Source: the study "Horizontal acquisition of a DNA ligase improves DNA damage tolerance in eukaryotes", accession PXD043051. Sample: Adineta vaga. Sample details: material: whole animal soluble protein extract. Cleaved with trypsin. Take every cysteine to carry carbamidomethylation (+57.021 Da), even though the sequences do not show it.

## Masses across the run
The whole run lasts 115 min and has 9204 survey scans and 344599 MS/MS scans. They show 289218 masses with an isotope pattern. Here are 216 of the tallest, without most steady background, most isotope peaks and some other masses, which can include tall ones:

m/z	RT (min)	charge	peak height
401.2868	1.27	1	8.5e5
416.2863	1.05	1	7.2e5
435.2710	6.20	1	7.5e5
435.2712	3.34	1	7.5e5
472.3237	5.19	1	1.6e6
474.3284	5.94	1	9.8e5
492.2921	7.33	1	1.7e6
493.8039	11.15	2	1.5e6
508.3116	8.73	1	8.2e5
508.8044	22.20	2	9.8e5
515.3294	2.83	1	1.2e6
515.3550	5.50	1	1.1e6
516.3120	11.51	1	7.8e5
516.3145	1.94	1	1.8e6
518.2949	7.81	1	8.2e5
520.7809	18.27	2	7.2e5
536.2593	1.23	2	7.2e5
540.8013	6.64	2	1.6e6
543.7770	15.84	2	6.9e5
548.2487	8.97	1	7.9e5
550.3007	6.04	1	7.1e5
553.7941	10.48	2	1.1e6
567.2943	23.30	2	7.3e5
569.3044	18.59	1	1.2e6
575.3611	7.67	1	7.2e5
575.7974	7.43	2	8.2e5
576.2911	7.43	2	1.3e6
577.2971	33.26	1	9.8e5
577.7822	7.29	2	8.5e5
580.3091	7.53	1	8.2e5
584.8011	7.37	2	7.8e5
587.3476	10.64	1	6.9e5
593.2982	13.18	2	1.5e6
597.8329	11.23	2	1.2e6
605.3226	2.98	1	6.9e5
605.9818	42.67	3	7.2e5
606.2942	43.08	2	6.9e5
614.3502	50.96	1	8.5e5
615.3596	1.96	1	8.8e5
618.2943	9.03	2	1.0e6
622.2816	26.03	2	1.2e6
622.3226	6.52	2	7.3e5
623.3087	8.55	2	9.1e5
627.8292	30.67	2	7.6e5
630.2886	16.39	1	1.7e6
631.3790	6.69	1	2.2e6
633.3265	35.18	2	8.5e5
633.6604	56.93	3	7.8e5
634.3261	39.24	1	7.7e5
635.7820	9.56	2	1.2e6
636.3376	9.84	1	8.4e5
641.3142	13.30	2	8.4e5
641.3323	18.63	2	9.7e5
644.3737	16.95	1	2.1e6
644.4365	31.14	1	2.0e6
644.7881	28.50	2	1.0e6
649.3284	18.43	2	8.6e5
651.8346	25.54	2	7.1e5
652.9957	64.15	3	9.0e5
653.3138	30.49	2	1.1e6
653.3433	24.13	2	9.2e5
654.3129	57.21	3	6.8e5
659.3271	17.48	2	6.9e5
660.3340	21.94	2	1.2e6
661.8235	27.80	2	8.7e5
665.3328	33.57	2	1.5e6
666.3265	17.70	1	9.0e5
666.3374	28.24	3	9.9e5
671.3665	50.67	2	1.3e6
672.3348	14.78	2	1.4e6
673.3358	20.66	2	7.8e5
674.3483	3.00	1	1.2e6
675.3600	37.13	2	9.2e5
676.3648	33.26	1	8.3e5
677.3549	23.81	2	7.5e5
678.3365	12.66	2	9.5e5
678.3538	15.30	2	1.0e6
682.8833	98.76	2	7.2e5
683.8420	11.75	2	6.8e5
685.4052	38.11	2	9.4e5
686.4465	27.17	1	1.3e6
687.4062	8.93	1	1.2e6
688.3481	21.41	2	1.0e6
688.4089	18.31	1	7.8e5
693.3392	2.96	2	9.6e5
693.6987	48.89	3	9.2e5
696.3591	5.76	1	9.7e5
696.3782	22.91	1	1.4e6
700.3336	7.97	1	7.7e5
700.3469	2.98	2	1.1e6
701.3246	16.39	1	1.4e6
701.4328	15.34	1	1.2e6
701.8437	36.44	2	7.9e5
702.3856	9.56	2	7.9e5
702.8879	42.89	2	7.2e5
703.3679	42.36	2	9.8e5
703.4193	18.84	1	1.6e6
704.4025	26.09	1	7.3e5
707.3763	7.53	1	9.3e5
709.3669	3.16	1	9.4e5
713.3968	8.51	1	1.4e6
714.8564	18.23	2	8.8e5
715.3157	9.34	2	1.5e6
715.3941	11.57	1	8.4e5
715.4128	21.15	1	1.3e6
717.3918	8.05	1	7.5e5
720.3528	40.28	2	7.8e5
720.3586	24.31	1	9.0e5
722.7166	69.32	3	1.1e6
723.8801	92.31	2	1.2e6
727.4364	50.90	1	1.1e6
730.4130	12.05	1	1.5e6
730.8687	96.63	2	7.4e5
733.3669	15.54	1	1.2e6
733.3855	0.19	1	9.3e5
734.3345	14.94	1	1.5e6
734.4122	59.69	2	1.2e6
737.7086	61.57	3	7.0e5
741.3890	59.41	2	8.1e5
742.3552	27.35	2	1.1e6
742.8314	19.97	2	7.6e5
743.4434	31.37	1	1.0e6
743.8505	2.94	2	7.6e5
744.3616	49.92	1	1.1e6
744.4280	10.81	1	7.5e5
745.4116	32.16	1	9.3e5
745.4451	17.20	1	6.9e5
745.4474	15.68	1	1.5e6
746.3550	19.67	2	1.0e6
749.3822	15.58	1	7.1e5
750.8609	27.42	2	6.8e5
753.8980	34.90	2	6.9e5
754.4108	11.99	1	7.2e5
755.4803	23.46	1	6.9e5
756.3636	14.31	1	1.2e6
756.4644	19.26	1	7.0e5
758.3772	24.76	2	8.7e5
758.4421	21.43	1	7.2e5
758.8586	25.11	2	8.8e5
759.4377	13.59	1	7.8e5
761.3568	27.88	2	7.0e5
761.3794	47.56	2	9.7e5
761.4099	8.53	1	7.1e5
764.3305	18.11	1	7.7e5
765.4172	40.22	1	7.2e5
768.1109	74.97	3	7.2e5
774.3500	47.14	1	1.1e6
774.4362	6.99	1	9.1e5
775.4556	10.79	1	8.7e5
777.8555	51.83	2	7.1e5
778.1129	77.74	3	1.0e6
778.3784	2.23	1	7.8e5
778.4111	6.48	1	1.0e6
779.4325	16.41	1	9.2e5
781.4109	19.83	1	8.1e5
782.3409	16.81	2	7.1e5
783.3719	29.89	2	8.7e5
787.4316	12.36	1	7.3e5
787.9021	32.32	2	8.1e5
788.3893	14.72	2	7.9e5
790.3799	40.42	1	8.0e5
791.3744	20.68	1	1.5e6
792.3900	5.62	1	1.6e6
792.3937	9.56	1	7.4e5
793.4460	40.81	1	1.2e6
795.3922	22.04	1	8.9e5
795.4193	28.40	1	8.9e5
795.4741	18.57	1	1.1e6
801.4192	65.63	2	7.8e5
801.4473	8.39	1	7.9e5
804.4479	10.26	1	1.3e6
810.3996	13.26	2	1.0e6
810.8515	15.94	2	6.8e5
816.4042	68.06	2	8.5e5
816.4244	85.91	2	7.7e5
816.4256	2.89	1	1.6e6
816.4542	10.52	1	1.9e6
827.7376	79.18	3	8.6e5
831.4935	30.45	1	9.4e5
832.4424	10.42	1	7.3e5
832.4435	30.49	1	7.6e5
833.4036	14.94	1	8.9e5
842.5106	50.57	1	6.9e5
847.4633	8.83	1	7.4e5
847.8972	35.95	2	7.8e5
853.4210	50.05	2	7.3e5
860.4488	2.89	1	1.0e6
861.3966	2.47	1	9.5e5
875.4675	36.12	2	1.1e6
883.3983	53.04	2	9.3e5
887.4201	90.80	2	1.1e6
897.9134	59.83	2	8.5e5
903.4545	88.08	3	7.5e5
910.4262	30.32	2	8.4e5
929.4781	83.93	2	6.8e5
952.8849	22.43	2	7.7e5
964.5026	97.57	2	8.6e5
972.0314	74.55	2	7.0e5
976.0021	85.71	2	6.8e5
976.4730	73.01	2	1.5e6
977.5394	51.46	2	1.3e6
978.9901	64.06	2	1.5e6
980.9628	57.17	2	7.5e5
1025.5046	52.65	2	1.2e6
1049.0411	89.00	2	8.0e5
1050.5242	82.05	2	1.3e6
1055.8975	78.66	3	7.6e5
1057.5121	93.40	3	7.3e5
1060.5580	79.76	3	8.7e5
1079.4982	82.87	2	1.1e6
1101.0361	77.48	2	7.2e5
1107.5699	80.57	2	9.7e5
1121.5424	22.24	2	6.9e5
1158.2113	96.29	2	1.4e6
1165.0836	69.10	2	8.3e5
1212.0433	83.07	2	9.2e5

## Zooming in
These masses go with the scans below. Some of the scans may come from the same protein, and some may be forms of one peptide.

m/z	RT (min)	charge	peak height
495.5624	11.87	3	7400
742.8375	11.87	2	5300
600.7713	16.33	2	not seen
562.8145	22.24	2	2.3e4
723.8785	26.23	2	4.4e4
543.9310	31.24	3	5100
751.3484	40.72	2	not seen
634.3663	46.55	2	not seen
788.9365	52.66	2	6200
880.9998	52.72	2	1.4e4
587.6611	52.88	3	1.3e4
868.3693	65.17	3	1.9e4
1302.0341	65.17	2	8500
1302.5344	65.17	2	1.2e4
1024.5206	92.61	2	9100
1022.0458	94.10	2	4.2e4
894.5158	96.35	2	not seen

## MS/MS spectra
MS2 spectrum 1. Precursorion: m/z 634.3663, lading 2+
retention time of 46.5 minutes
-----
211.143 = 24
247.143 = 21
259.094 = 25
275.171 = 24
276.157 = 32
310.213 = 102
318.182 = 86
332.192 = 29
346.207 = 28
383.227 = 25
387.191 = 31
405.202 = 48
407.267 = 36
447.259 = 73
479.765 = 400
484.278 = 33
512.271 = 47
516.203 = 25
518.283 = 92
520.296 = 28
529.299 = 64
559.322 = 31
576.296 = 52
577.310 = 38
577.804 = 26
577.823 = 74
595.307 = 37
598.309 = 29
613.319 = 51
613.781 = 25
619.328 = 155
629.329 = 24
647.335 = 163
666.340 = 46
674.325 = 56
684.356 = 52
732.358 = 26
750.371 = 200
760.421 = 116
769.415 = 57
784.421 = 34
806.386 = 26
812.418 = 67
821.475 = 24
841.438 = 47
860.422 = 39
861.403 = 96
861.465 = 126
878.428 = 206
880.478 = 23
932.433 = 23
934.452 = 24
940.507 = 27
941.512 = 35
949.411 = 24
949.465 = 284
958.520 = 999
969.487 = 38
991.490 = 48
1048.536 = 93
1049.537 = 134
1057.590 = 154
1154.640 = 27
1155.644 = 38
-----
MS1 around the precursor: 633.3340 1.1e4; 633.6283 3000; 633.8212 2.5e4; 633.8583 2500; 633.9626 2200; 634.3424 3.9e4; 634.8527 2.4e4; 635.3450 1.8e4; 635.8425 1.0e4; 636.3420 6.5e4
Candidates, best first:
1. LPVPTLAETAQK 0.99
Protein: Choline/carnitine acyltransferase domain-containing protein (EDS130_LOCUS11981, A0A814CJB3, Adineta ricciae)
Annotation:
| m/z | ion |
|---|---|
| 211.143 | b2 |
| 275.171 | y2 |
| 310.213 | b3 |
| 346.207 | y3 |
| 383.227 | internal PTLA |
| 407.267 | b4 |
| 447.259 | y4 |
| 479.765 | y9++ |
| 512.271 | internal PTLAE |
| 520.296 | y10-H2O++ |
| 529.299 | y10++ |
| 576.296 | y5 |
| 577.823 | y11++ |
| 613.319 | internal PTLAET |
| 629.329 | y6-H2O |
| 647.335 | y6 |
| 760.421 | y7 |
| 821.475 | b8 |
| 861.465 | y8 |
| 940.507 | y9-H2O |
| 958.520 | y9 |
| 1057.590 | y10 |
| 1154.640 | y11 |
| 1155.644 | y11 13C |

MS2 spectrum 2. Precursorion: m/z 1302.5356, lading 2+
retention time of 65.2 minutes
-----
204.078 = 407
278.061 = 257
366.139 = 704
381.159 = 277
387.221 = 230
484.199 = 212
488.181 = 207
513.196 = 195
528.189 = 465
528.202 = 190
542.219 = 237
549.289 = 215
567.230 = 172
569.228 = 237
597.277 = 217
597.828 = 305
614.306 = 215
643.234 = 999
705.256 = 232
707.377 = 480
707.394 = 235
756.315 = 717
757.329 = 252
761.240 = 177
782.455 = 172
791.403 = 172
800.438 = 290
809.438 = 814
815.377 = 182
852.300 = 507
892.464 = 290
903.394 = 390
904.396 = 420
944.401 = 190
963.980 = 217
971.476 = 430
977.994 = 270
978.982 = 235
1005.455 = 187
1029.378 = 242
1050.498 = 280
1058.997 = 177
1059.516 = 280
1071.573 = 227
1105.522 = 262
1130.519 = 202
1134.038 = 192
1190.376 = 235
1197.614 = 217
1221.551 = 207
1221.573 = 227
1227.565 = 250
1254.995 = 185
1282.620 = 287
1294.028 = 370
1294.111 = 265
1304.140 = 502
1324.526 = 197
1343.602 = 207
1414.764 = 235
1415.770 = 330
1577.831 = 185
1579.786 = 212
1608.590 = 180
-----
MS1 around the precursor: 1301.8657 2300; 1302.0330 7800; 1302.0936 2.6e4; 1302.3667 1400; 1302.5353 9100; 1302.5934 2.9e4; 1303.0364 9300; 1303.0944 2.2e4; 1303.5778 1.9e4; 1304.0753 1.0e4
Candidates, best first:
1. HDCVMIFGPAVDDGYGCCYNPR picked at isotope +1 0.50
2. something else 0.50
Protein: Choline/carnitine acyltransferase domain-containing protein (EDS130_LOCUS11981, A0A814CJB3, Adineta ricciae), if the peptide is right
Annotation:
| m/z | ion |
|---|---|
| 549.289 | y4 |
| 643.234 | b5 |
| 756.315 | b6 |
| 852.300 | y6-NH3 |
| 903.394 | b7 |
| 904.396 | b7 13C |
| 1227.565 | b11 |

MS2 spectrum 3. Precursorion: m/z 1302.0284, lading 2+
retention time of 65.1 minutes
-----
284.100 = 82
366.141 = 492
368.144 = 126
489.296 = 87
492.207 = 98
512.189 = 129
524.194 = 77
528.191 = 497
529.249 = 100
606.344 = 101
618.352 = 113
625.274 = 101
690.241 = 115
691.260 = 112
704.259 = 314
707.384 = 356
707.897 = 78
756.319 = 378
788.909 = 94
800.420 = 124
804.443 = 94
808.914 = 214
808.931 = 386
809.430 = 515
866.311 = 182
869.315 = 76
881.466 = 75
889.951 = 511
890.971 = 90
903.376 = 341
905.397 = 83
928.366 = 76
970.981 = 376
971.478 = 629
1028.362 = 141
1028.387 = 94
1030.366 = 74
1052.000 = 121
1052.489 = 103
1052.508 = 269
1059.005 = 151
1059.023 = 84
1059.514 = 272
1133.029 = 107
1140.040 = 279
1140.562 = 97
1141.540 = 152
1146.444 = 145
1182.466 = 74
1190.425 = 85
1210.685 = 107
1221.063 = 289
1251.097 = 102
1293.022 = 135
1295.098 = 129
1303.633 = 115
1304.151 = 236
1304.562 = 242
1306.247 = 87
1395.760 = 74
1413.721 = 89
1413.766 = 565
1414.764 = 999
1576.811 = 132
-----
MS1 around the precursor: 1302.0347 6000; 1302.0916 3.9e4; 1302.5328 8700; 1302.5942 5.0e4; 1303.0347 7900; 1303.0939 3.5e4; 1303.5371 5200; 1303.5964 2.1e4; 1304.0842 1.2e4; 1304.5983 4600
Candidates, best first:
1. HDCVMIFGPAVDDGYGCCYNPR 0.60
2. something else 0.40
Protein: Choline/carnitine acyltransferase domain-containing protein (EDS130_LOCUS11981, A0A814CJB3, Adineta ricciae), if the peptide is right
Annotation:
| m/z | ion |
|---|---|
| 512.189 | b4 |
| 756.319 | b6 |
| 903.376 | b7 |
| 1146.444 | y9 |
| 1293.022 | precursor-H2O++ |

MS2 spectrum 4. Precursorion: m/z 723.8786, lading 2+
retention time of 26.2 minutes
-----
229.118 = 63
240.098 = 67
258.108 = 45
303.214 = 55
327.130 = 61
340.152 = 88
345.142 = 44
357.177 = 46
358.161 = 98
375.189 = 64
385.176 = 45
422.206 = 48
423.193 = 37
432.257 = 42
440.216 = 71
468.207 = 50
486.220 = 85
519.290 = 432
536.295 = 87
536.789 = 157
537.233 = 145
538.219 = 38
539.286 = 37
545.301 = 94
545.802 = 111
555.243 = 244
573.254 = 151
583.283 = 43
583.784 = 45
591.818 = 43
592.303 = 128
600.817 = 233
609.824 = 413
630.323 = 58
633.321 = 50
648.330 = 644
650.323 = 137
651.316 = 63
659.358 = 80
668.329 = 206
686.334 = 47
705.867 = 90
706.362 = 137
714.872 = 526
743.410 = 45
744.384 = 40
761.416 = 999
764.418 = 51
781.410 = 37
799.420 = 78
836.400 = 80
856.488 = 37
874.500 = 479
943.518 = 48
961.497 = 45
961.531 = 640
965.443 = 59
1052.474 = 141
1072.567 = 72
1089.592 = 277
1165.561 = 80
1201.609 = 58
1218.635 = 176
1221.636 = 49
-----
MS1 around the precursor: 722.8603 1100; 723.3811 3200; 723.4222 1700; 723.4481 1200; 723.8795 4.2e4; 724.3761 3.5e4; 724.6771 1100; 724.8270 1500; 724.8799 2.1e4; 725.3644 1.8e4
Candidates, best first: no confident match

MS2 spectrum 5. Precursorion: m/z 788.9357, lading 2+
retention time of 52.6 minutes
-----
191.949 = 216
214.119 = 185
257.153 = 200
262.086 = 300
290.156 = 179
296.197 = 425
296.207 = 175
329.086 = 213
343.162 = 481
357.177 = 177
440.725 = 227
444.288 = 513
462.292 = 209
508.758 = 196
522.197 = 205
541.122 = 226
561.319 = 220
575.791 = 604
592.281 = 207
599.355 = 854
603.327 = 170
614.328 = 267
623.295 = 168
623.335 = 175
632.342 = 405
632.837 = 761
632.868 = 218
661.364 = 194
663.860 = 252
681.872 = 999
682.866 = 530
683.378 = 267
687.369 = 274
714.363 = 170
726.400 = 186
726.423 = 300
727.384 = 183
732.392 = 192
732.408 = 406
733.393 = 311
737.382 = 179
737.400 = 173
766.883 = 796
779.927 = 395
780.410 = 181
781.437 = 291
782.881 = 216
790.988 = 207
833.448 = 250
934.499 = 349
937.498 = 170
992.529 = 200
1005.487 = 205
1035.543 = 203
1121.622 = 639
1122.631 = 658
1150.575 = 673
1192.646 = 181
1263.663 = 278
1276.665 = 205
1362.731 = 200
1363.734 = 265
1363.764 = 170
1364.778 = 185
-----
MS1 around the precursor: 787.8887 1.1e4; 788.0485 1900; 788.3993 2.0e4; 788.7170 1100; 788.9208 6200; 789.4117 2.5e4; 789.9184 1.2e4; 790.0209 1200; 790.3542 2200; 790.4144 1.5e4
Candidates, best first:
1. ITVLDTTTCKPLSK 0.99
Protein: Intradiol ring-cleavage dioxygenases domain-containing protein (EDS130_LOCUS20868, A0A814QC81, Adineta ricciae)
Annotation:
| m/z | ion |
|---|---|
| 296.197 | b3-H2O |
| 444.288 | y4 |
| 575.791 | y10++ |
| 623.335 | y11-H2O++ |
| 632.342 | y11++ |
| 663.860 | b12-NH3++ |
| 681.872 | y12++ |
| 726.400 | b7-H2O |
| 732.392 | y13++ |
| 732.408 | y6 |
| 779.927 | precursor-H2O++ |
| 780.410 | precursor-NH3++ |
| 833.448 | y7 |
| 934.499 | y8 |
| 1005.487 | b9 |
| 1035.543 | y9 |
| 1150.575 | y10 |
| 1263.663 | y11 |
| 1362.731 | y12 |
| 1363.734 | y12 13C |

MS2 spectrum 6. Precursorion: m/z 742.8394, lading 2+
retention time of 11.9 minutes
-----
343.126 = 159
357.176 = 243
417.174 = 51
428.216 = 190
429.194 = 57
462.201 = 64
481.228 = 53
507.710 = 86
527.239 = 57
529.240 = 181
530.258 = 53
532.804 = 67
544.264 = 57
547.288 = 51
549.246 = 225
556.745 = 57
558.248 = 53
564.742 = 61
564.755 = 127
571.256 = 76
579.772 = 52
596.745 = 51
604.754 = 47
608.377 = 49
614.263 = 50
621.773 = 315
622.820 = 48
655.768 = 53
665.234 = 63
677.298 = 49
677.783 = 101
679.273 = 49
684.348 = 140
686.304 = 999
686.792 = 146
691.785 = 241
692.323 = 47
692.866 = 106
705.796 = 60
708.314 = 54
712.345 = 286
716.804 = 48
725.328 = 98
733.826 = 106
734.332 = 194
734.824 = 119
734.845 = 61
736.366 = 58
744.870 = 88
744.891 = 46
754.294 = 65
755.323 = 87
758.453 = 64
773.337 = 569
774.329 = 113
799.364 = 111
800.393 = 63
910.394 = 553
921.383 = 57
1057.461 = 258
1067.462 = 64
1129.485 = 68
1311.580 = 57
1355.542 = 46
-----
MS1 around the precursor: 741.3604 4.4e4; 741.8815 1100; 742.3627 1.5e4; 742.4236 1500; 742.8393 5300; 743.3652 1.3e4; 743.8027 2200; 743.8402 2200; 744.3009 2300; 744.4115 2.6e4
Candidates, best first:
1. IENAFHSHQMDR 0.99
Protein: Polyketide synthase (EDS130_LOCUS18299, A0A814LRS2, Adineta ricciae)
Annotation:
| m/z | ion |
|---|---|
| 357.176 | b3 |
| 428.216 | b4 |
| 462.201 | internal ENAF |
| 529.240 | y8++ |
| 549.246 | y4 |
| 558.248 | b5-NH3 |
| 564.755 | y9++ |
| 621.773 | y10++ |
| 677.298 | y11-H2O++ |
| 677.783 | y11-NH3++ |
| 684.348 | a6 |
| 686.304 | y5 |
| 712.345 | b6 |
| 733.826 | precursor-H2O++ |
| 734.332 | precursor-NH3++ |
| 755.323 | y6-H2O |
| 773.337 | y6 |
| 799.364 | b7 |
| 910.394 | y7 |
| 1057.461 | y8 |

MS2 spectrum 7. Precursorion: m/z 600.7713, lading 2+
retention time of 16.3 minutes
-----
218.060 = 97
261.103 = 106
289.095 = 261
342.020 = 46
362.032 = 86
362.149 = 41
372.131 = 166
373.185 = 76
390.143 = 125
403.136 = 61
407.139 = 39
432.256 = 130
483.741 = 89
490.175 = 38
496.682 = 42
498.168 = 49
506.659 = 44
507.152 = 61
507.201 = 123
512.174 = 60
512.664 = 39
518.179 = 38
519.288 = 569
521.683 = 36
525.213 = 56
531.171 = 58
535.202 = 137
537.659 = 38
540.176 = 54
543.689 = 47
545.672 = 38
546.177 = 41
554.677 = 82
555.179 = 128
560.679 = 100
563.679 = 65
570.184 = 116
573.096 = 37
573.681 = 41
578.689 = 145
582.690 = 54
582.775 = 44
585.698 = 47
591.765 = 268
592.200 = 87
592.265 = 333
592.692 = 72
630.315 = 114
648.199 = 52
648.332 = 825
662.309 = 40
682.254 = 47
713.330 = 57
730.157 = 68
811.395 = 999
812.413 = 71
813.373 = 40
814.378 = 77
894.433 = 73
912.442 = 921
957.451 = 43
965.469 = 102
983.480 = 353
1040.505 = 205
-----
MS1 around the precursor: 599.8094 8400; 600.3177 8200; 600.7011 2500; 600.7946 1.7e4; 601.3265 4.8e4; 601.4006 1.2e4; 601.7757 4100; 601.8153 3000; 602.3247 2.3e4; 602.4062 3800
Candidates, best first:
1. CGATYESGSLR 0.99
Protein: Choline/carnitine acyltransferase domain-containing protein (EDS130_LOCUS11981, A0A814CJB3, Adineta ricciae)
Annotation:
| m/z | ion |
|---|---|
| 218.060 | b2 |
| 261.103 | a3 |
| 289.095 | b3 |
| 362.149 | a4 |
| 372.131 | b4-H2O |
| 390.143 | b4 |
| 432.256 | y4 |
| 519.288 | y5 |
| 535.202 | b5-H2O |
| 591.765 | precursor-H2O++ |
| 592.265 | precursor-H2O++ 13C |
| 630.315 | y6-H2O |
| 648.332 | y6 |
| 682.254 | b6 |
| 811.395 | y7 |
| 894.433 | y8-H2O |
| 912.442 | y8 |
| 965.469 | y9-H2O |
| 983.480 | y9 |
| 1040.505 | y10 |

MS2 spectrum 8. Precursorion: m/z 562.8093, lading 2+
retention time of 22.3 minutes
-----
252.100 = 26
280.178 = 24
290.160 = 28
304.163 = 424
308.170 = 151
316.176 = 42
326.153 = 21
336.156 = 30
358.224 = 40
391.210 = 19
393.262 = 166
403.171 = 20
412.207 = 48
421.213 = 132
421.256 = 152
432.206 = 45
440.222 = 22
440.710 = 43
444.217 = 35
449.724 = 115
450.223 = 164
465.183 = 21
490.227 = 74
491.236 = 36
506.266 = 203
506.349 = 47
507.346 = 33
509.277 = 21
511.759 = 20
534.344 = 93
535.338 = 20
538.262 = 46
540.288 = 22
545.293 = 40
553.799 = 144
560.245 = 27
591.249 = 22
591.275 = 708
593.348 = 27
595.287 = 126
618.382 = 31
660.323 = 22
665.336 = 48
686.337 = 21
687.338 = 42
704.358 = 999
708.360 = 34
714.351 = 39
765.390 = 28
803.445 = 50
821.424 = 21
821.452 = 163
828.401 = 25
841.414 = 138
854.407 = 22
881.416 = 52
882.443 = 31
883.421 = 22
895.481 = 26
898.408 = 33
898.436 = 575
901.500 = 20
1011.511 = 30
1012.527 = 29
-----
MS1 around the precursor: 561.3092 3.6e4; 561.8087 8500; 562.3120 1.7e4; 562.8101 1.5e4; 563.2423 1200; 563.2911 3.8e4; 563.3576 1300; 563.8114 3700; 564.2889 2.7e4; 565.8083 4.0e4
Candidates, best first:
1. LIGHLTADER 0.99
Protein: Choline/carnitine acyltransferase domain-containing protein (EDS130_LOCUS11981, A0A814CJB3, Adineta ricciae)
Annotation:
| m/z | ion |
|---|---|
| 304.163 | y2 |
| 308.170 | internal IGH |
| 393.262 | a4 |
| 412.207 | y7-H2O++ |
| 421.213 | y7++ |
| 421.256 | b4 |
| 449.724 | y8++ |
| 490.227 | y4 |
| 506.266 | y9++ |
| 506.349 | a5 |
| 534.344 | b5 |
| 553.799 | precursor-H2O++ |
| 591.275 | y5 |
| 687.338 | y6-NH3 |
| 704.358 | y6 |
| 803.445 | b8-H2O |
| 821.452 | b8 |
| 841.414 | y7 |
| 881.416 | y8-NH3 |
| 898.436 | y8 |
| 1011.511 | y9 |

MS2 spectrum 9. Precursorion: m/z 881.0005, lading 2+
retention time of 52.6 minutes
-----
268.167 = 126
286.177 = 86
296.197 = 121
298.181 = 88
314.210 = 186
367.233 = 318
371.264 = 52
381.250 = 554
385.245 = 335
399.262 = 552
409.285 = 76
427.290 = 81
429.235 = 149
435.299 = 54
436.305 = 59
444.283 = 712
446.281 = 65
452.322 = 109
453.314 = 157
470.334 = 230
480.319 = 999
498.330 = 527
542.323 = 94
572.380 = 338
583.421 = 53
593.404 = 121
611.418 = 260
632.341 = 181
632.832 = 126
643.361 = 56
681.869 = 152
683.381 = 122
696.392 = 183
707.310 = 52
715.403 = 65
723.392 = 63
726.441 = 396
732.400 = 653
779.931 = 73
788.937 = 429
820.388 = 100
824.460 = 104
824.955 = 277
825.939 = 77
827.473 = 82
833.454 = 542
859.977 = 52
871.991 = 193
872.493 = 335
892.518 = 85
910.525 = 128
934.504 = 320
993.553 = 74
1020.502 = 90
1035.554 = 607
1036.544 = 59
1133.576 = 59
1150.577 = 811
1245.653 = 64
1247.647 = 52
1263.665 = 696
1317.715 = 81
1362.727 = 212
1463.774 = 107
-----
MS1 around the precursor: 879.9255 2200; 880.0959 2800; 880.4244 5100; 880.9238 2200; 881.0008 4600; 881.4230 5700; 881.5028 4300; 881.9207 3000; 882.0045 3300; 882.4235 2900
Relative to scan 5, this peptide measures about 184.13 Da heavier. Shared peaks include scan 5's y7, y8, y9, y10, y11, y11++, y12 and y12++. Moved by the same mass, divided by the ion's charge: that scan's y13++ to 824.460 (y15++ here).
Candidates, best first:
1. LAITVLDTTTCKPLSK 0.99
Protein: Intradiol ring-cleavage dioxygenases domain-containing protein (EDS130_LOCUS20868, A0A814QC81, Adineta ricciae)
Annotation:
| m/z | ion |
|---|---|
| 268.167 | internal AIT-H2O |
| 286.177 | internal AIT |
| 296.197 | internal ITV-H2O |
| 314.210 | internal ITV |
| 371.264 | a4 |
| 381.250 | b4-H2O |
| 385.245 | internal AITV |
| 399.262 | b4 |
| 427.290 | internal ITVL |
| 429.235 | internal TVLD |
| 444.283 | y4 |
| 470.334 | a5 |
| 480.319 | b5-H2O |
| 498.330 | b5 |
| 572.380 | y5 |
| 583.421 | a6 |
| 593.404 | b6-H2O |
| 611.418 | b6 |
| 632.341 | y11++ |
| 681.869 | y12++ |
| 723.392 | y13-H2O++ |
| 726.441 | b7 |
| 732.400 | y6 |
| 779.931 | y14-H2O++ |
| 788.937 | y14++ |
| 824.460 | y15++ |
| 833.454 | y7 |
| 871.991 | precursor-H2O++ |
| 872.493 | precursor-NH3++ |
| 910.525 | b9-H2O |
| 934.504 | y8 |
| 1035.554 | y9 |
| 1150.577 | y10 |
| 1245.653 | y11-H2O |
| 1263.665 | y11 |
| 1317.715 | b12 |
| 1362.727 | y12 |
| 1463.774 | y13 |

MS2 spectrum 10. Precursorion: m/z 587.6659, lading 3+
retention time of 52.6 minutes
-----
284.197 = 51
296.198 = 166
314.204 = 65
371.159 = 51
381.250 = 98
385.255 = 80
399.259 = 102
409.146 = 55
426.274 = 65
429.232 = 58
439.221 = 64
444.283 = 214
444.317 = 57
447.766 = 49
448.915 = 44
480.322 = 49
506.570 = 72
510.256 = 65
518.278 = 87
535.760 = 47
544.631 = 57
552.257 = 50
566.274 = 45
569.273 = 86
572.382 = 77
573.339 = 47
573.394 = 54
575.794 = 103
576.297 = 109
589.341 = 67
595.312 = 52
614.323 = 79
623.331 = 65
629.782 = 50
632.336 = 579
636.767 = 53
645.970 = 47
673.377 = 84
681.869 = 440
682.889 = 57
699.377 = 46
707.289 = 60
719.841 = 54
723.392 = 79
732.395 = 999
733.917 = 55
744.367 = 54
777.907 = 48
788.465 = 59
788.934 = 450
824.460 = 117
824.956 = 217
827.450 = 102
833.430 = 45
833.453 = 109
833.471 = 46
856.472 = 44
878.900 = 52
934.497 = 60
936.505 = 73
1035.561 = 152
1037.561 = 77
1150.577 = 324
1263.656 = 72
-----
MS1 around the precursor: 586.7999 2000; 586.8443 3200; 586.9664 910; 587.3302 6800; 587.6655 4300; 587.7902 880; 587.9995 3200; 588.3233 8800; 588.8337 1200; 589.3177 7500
Same neutral mass as scan 9, in a different charge state and at about the same time. The peaks in common include that scan's y8, y9, y10, y11, y11++, y12++, y14++ and y15++.
Candidates, best first:
1. LAITVLDTTTCKPLSK 0.99
Protein: Intradiol ring-cleavage dioxygenases domain-containing protein (EDS130_LOCUS20868, A0A814QC81, Adineta ricciae)
Annotation:
| m/z | ion |
|---|---|
| 381.250 | b4-H2O |
| 399.259 | b4 |
| 426.274 | y4-H2O |
| 429.232 | internal TVLD |
| 444.283 | y4 |
| 480.322 | b5-H2O |
| 518.278 | y9++ |
| 572.382 | y5 |
| 575.794 | y10++ |
| 576.297 | y10++ 13C |
| 623.331 | y11-H2O++ |
| 632.336 | y11++ |
| 681.869 | y12++ |
| 699.377 | b13-NH3++ |
| 723.392 | y13-H2O++ |
| 732.395 | y6 |
| 788.934 | y14++ |
| 824.460 | y15++ |
| 824.956 | y15++ 13C |
| 833.453 | y7 |
| 934.497 | y8 |
| 1035.561 | y9 |
| 1150.577 | y10 |
| 1263.656 | y11 |

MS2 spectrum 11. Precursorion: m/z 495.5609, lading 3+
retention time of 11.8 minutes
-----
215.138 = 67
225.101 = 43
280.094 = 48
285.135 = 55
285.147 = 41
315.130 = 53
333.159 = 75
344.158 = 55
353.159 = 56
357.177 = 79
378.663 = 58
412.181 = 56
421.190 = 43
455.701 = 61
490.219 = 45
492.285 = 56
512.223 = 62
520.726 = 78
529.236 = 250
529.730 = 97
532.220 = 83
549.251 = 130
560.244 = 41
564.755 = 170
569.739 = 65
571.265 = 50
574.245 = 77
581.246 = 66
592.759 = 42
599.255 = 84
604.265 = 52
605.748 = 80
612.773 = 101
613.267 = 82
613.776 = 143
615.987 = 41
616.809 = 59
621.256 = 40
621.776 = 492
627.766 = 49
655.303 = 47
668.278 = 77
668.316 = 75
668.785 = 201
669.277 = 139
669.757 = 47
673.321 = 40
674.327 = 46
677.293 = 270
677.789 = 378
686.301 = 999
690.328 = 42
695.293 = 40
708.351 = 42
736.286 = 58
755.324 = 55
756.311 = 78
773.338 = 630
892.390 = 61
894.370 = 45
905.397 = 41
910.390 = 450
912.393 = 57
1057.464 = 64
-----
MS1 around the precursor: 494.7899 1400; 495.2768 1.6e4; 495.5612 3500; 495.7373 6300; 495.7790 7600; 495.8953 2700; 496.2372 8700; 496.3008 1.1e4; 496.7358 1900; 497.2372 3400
Same neutral mass as scan 6, in a different charge state and at about the same time. Shared peaks include scan 6's y4, y5, y6, y7, y8, y8++, y9++ and y10++.
Candidates, best first:
1. IENAFHSHQMDR 0.99
Protein: Polyketide synthase (EDS130_LOCUS18299, A0A814LRS2, Adineta ricciae)
Annotation:
| m/z | ion |
|---|---|
| 215.138 | a2 |
| 285.135 | internal FH |
| 315.130 | internal ENA |
| 333.159 | internal NAF |
| 353.159 | internal SHQ |
| 357.177 | b3 |
| 378.663 | y6-NH3++ |
| 421.190 | y3 |
| 455.701 | y7++ |
| 490.219 | internal HSHQ |
| 520.726 | y8-NH3++ |
| 529.236 | y8++ |
| 532.220 | y4-NH3 |
| 549.251 | y4 |
| 564.755 | y9++ |
| 612.773 | y10-H2O++ |
| 613.267 | y10-NH3++ |
| 621.776 | y10++ |
| 669.277 | y5-NH3 |
| 677.293 | y11-H2O++ |
| 677.789 | y11-NH3++ |
| 686.301 | y5 |
| 755.324 | y6-H2O |
| 756.311 | y6-NH3 |
| 773.338 | y6 |
| 892.390 | y7-H2O |
| 910.390 | y7 |
| 1057.464 | y8 |

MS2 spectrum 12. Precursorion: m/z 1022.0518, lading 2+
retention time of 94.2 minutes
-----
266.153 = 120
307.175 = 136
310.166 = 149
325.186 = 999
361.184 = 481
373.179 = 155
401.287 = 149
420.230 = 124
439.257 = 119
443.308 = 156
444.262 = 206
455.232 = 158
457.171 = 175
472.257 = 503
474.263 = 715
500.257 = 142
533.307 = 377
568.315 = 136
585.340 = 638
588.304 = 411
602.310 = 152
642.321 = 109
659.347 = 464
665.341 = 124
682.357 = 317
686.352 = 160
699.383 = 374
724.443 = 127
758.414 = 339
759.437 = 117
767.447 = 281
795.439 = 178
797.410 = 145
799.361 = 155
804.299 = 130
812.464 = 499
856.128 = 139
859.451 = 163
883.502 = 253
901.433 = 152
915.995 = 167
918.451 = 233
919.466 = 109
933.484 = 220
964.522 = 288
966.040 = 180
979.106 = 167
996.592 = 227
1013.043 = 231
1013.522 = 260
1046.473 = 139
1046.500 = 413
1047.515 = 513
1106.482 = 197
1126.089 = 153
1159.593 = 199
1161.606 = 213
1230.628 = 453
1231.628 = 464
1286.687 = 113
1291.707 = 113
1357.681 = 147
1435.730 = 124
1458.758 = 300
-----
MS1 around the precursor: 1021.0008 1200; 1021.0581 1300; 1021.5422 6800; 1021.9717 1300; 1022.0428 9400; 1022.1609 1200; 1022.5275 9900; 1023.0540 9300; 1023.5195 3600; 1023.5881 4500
Candidates, best first:
1. NPIFINLALQCVANIGER picked at isotope +1 0.90
Protein: AP-2 complex subunit alpha (OKA104_LOCUS22132, A0A819F6N9, Adineta steineri)
Annotation:
| m/z | ion |
|---|---|
| 307.175 | b3-H2O |
| 325.186 | b3 |
| 361.184 | y3 |
| 444.262 | a4 |
| 455.232 | b4-NH3 |
| 472.257 | b4 |
| 474.263 | y4 |
| 568.315 | b5-NH3 |
| 585.340 | b5 |
| 588.304 | y5 |
| 642.321 | y6-NH3 |
| 659.347 | y6 |
| 682.357 | b6-NH3 |
| 699.383 | b6 |
| 758.414 | y7 |
| 795.439 | b7-NH3 |
| 812.464 | b7 |
| 859.451 | y15++ |
| 883.502 | b8 |
| 901.433 | y8-NH3 |
| 915.995 | y16++ |
| 918.451 | y8 |
| 964.522 | y17++ |
| 996.592 | b9 |
| 1013.043 | precursor-NH3++ |
| 1046.500 | y9 |
| 1159.593 | y10 |
| 1230.628 | y11 |
| 1231.628 | y11 13C |

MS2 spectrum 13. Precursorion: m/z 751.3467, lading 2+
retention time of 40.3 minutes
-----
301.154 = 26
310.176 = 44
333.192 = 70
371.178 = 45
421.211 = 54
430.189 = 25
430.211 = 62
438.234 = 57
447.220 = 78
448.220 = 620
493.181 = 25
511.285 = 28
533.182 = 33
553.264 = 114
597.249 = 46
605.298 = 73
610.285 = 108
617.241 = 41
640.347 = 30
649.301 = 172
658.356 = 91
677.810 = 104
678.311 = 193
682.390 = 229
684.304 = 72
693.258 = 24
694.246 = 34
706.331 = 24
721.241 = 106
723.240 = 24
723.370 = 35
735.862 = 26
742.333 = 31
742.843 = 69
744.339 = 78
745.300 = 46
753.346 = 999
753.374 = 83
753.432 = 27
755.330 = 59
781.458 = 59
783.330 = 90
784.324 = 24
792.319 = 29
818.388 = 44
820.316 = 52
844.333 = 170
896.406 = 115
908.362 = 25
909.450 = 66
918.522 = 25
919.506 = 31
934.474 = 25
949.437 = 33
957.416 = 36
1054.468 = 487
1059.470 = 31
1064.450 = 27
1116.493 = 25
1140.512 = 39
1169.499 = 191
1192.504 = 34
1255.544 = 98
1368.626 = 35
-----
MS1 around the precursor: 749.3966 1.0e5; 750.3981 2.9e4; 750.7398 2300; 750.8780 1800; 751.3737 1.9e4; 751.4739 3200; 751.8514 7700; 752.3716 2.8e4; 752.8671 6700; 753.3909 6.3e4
Candidates, best first:
1. FGKDPLCMDQYK 0.99
Protein: Choline/carnitine acyltransferase domain-containing protein (EDS130_LOCUS11981, A0A814CJB3, Adineta ricciae)
Annotation:
| m/z | ion |
|---|---|
| 310.176 | y2 |
| 333.192 | b3 |
| 421.211 | y3-NH3 |
| 430.211 | b4-H2O |
| 438.234 | y3 |
| 448.220 | b4 |
| 553.264 | y4 |
| 617.241 | internal PLCMD |
| 640.347 | b6-H2O |
| 649.301 | y10++ |
| 658.356 | b6 |
| 677.810 | y11++ |
| 684.304 | y5 |
| 742.333 | precursor-H2O++ |
| 745.300 | internal PLCMDQ |
| 818.388 | b7 |
| 844.333 | y6 |
| 949.437 | b8 |
| 957.416 | y7 |
| 1054.468 | y8 |
| 1064.450 | b9 |
| 1169.499 | y9 |
| 1192.504 | b10 |

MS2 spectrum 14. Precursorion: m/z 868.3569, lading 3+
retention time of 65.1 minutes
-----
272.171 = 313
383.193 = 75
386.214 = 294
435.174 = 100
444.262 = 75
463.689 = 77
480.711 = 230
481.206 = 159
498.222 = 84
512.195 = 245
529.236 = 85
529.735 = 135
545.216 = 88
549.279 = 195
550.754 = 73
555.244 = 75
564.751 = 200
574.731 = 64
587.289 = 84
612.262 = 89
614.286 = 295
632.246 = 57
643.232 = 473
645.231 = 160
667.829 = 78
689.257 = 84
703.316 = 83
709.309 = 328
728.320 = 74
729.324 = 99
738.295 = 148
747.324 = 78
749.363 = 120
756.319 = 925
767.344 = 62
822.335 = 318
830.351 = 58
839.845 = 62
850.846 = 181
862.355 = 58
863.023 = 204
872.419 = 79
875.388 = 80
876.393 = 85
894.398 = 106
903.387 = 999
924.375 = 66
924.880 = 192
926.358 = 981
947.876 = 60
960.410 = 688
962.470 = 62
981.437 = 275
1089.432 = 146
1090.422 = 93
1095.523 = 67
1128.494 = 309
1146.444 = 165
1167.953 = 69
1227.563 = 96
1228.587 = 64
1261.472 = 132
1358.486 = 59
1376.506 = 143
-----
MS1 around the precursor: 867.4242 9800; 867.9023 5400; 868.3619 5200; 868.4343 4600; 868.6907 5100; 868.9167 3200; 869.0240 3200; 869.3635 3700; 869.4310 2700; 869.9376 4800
Candidates, best first:
1. HDCVMIFGPAVDDGYGCCYNPR 0.99
Protein: Choline/carnitine acyltransferase domain-containing protein (EDS130_LOCUS11981, A0A814CJB3, Adineta ricciae)
Annotation:
| m/z | ion |
|---|---|
| 272.171 | y2 |
| 383.193 | internal PAVD |
| 386.214 | y3 |
| 435.174 | y6++ |
| 463.689 | y7++ |
| 480.711 | b8++ |
| 498.222 | internal PAVDD |
| 512.195 | b4 |
| 529.236 | b9++ |
| 545.216 | y8++ |
| 549.279 | y4 |
| 555.244 | internal PAVDDG |
| 564.751 | b10++ |
| 614.286 | b11++ |
| 643.232 | b5 |
| 709.309 | y5 |
| 728.320 | a6 |
| 729.324 | b13++ |
| 738.295 | y12++ |
| 756.319 | b6 |
| 822.335 | y14++ |
| 830.351 | b15-H2O++ |
| 850.846 | y15++ |
| 862.355 | precursor-H2O+++ |
| 875.388 | a7 |
| 876.393 | a7 13C |
| 903.387 | b7 |
| 924.375 | y16++ |
| 926.358 | y7 |
| 947.876 | b17++ |
| 960.410 | b8 |
| 1089.432 | y8 |
| 1128.494 | b10 |
| 1146.444 | y9 |
| 1227.563 | b11 |
| 1261.472 | y10 |
| 1358.486 | y11-H2O |
| 1376.506 | y11 |

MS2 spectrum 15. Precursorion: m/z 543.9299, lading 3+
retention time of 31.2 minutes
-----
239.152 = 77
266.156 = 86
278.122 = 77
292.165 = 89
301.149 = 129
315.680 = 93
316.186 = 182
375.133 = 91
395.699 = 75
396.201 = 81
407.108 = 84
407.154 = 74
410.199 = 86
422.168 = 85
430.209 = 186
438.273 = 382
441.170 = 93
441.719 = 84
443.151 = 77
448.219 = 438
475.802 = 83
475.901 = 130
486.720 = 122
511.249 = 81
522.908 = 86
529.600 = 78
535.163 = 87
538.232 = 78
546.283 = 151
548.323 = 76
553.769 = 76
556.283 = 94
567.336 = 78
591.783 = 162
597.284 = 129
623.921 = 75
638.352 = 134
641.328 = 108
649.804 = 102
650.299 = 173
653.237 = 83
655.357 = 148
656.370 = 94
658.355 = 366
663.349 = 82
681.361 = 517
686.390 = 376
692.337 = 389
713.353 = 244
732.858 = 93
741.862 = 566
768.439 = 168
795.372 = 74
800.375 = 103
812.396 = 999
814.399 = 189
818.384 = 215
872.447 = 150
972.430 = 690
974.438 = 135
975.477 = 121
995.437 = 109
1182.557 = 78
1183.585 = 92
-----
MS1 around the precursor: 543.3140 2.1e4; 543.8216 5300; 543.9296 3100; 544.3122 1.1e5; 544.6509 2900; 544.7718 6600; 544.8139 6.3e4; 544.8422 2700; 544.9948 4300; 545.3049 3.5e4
Compared with scan 13, the neutral mass is about 128.09 Da heavier. Recurring here: scan 13's b4, b6 and b7. Moved by the same mass: scan 13's y2 to 438.273 (y3 here), y4 to 681.361 (y5 here), y5 to 812.396 (y6 here), y6 to 972.430 (y7 here), y8 to 1182.557 (y9 here).
Candidates, best first:
1. FGKDPLCMDQYKK 0.99
Protein: Choline/carnitine acyltransferase domain-containing protein (EDS130_LOCUS11981, A0A814CJB3, Adineta ricciae)
Annotation:
| m/z | ion |
|---|---|
| 292.165 | internal YK |
| 301.149 | internal GKD |
| 375.133 | internal MDQ |
| 407.108 | internal CMD |
| 407.154 | internal DQY |
| 430.209 | b4-H2O |
| 438.273 | y3 |
| 448.219 | b4 |
| 475.901 | y11+++ |
| 486.720 | y7++ |
| 535.163 | internal CMDQ |
| 548.323 | y4-H2O |
| 591.783 | y9++ |
| 641.328 | b6-NH3 |
| 658.355 | b6 |
| 663.349 | y5-H2O |
| 681.361 | y5 |
| 713.353 | y11++ |
| 732.858 | y12-H2O++ |
| 741.862 | y12++ |
| 795.372 | y6-NH3 |
| 800.375 | b7-H2O |
| 812.396 | y6 |
| 818.384 | b7 |
| 972.430 | y7 |
| 1182.557 | y9 |

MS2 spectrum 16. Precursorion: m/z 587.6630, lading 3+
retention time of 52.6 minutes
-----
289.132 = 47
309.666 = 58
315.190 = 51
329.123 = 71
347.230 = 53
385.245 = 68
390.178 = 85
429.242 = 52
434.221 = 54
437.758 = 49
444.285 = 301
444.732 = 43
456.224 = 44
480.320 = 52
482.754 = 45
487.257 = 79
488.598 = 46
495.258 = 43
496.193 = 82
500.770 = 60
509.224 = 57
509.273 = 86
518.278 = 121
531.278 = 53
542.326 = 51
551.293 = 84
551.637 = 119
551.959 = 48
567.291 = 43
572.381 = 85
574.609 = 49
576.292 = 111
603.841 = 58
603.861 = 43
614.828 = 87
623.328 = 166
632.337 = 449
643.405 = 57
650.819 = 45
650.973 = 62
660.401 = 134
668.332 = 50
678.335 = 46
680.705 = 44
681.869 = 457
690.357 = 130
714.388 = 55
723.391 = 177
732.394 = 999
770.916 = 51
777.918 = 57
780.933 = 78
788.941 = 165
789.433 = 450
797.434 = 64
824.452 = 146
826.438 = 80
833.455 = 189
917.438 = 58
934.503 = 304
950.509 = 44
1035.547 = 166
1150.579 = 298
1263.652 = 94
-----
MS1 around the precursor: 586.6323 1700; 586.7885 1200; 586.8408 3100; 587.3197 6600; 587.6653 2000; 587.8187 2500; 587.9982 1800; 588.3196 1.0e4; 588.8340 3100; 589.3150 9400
The same precursor as scan 10 and at about the same time. The peaks in common include scan 10's y9, y9++, y10, y11, y11++, y12++, y14++ and y15++.
Candidates, best first:
1. LAITVLDTTTCKPLSK 0.99
Protein: Intradiol ring-cleavage dioxygenases domain-containing protein (EDS130_LOCUS20868, A0A814QC81, Adineta ricciae)
Annotation:
| m/z | ion |
|---|---|
| 289.132 | internal CK |
| 347.230 | y3 |
| 385.245 | internal AITV |
| 390.178 | internal TCK |
| 444.285 | y4 |
| 480.320 | b5-H2O |
| 488.598 | y13+++ |
| 509.273 | y9-H2O++ |
| 518.278 | y9++ |
| 572.381 | y5 |
| 623.328 | y11-H2O++ |
| 632.337 | y11++ |
| 681.869 | y12++ |
| 714.388 | y6-H2O |
| 723.391 | y13-H2O++ |
| 788.941 | y14++ |
| 824.452 | y15++ |
| 833.455 | y7 |
| 934.503 | y8 |
| 1035.547 | y9 |
| 1150.579 | y10 |
| 1263.652 | y11 |

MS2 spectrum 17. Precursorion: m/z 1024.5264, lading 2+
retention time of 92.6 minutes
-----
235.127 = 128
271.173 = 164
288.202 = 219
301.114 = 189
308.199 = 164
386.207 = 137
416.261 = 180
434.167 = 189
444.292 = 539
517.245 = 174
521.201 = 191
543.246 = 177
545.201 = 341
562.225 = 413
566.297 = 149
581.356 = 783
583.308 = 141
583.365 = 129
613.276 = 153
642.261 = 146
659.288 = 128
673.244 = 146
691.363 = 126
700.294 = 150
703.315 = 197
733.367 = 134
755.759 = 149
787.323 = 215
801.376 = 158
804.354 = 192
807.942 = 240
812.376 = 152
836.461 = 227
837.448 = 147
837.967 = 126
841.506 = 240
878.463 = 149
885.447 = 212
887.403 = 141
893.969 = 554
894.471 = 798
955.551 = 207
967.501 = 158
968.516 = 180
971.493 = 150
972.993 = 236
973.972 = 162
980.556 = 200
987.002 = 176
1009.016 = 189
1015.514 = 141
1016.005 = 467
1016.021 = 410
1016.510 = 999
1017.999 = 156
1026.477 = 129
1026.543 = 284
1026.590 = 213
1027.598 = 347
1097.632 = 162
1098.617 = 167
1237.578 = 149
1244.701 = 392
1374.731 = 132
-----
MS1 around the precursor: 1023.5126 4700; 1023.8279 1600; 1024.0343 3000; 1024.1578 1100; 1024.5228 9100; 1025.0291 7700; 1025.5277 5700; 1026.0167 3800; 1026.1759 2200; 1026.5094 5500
Candidates, best first:
1. DFDGQIQFAANFIHGVLR 0.90
Protein: Choline/carnitine acyltransferase domain-containing protein (EDS130_LOCUS11981, A0A814CJB3, Adineta ricciae)
Annotation:
| m/z | ion |
|---|---|
| 271.173 | y2-NH3 |
| 288.202 | y2 |
| 301.114 | internal DGQ |
| 444.292 | y4 |
| 545.201 | b5-H2O |
| 581.356 | y5 |
| 787.323 | b7-NH3 |
| 804.354 | b7 |
| 841.506 | y7 |
| 955.551 | y8 |
| 1015.514 | precursor-H2O++ |
| 1016.005 | precursor-NH3++ |
| 1016.510 | precursor-NH3++ 13C |
| 1026.590 | y9 |
| 1097.632 | y10 |
| 1244.701 | y11 |

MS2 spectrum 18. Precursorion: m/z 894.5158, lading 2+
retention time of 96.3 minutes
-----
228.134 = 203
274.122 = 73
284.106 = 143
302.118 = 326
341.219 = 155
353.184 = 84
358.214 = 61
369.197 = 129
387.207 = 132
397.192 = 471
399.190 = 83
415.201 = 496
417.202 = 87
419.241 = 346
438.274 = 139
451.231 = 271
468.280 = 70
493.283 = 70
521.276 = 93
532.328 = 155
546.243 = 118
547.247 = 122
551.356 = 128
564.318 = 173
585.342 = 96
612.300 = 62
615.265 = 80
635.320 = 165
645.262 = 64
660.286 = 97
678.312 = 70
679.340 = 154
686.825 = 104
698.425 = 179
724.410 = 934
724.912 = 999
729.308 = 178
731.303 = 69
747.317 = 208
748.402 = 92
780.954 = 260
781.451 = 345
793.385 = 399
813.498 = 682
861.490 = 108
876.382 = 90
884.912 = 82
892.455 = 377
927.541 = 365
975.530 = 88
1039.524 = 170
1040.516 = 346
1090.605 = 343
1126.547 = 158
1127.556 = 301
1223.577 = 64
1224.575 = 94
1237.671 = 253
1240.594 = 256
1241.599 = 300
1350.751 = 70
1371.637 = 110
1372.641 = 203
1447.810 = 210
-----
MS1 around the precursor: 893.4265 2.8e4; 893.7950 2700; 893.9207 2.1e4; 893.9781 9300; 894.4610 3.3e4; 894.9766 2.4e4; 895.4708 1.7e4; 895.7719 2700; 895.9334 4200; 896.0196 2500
Candidates, best first:
1. LNLPIFYNPALVFPR[Methyl] 0.30
2. something else 0.70
Protein: Choline/carnitine acyltransferase domain-containing protein (EDS130_LOCUS11981, A0A814CJB3, Adineta ricciae), if the peptide is right
Annotation:
| m/z | ion |
|---|---|
| 228.134 | b2 |
| 341.219 | b3 |
| 358.214 | internal PIF |
| 438.274 | b4 |
| 521.276 | internal PIFY |
| 532.328 | y4 |
| 551.356 | b5 |
| 635.320 | internal PIFYN |
| 698.425 | b6 |
| 724.410 | y12++ |
| 724.912 | y12++ 13C |
| 780.954 | y13++ |
| 781.451 | y13++ 13C |
| 813.498 | y7 |
| 861.490 | b7 |
| 927.541 | y8 |
| 975.530 | b8 |
| 1090.605 | y9 |
| 1237.671 | y10 |
| 1350.751 | y11 |
| 1447.810 | y12 |

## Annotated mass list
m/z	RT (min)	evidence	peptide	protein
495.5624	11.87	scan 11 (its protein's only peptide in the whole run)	IENAFHSHQMDR	Polyketide synthase (A0A814LRS2) (rests on one peptide)
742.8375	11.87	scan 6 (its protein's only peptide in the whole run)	IENAFHSHQMDR	Polyketide synthase (A0A814LRS2) (rests on one peptide)
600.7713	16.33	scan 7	CGATYESGSLR	Choline/carnitine acyltransferase domain-containing protein (A0A814CJB3)
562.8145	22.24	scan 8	LIGHLTADER	Choline/carnitine acyltransferase domain-containing protein (A0A814CJB3)
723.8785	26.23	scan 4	unassigned	-
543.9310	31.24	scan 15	FGKDPLCMDQYKK	Choline/carnitine acyltransferase domain-containing protein (A0A814CJB3)
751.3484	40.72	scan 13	FGKDPLCMDQYK	Choline/carnitine acyltransferase domain-containing protein (A0A814CJB3)
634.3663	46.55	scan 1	LPVPTLAETAQK	Choline/carnitine acyltransferase domain-containing protein (A0A814CJB3)
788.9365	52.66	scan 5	ITVLDTTTCKPLSK	Intradiol ring-cleavage dioxygenases domain-containing protein (A0A814QC81)
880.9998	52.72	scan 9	LAITVLDTTTCKPLSK	Intradiol ring-cleavage dioxygenases domain-containing protein (A0A814QC81)
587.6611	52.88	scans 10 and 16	LAITVLDTTTCKPLSK	Intradiol ring-cleavage dioxygenases domain-containing protein (A0A814QC81)
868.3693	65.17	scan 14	HDCVMIFGPAVDDGYGCCYNPR	Choline/carnitine acyltransferase domain-containing protein (A0A814CJB3)
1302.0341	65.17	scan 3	HDCVMIFGPAVDDGYGCCYNPR (uncertain)	Choline/carnitine acyltransferase domain-containing protein (A0A814CJB3), if the peptide is right
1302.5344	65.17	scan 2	HDCVMIFGPAVDDGYGCCYNPR picked at isotope +1 (uncertain)	Choline/carnitine acyltransferase domain-containing protein (A0A814CJB3), if the peptide is right
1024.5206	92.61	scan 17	DFDGQIQFAANFIHGVLR	Choline/carnitine acyltransferase domain-containing protein (A0A814CJB3)
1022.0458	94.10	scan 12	NPIFINLALQCVANIGER picked at isotope +1	AP-2 complex subunit alpha (A0A819F6N9)
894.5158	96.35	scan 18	LNLPIFYNPALVFPR[Methyl] (only a guess)	Choline/carnitine acyltransferase domain-containing protein (A0A814CJB3), if the peptide is right

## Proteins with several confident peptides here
- Scans 1, 7, 8, 13, 14, 15 and 17: 7 peptides of Choline/carnitine acyltransferase domain-containing protein (EDS130_LOCUS11981, A0A814CJB3, Adineta ricciae). These scans cover residues 64-75, 154-171, 186-198, 269-278, 480-490 and 594-615 of its 665 residues. Scans 2, 3 and 18 may belong here too.
- Scans 5, 9, 10 and 16: 2 peptides of Intradiol ring-cleavage dioxygenases domain-containing protein (EDS130_LOCUS20868, A0A814QC81, Adineta ricciae). These scans cover residues 65-80 of its 644 residues.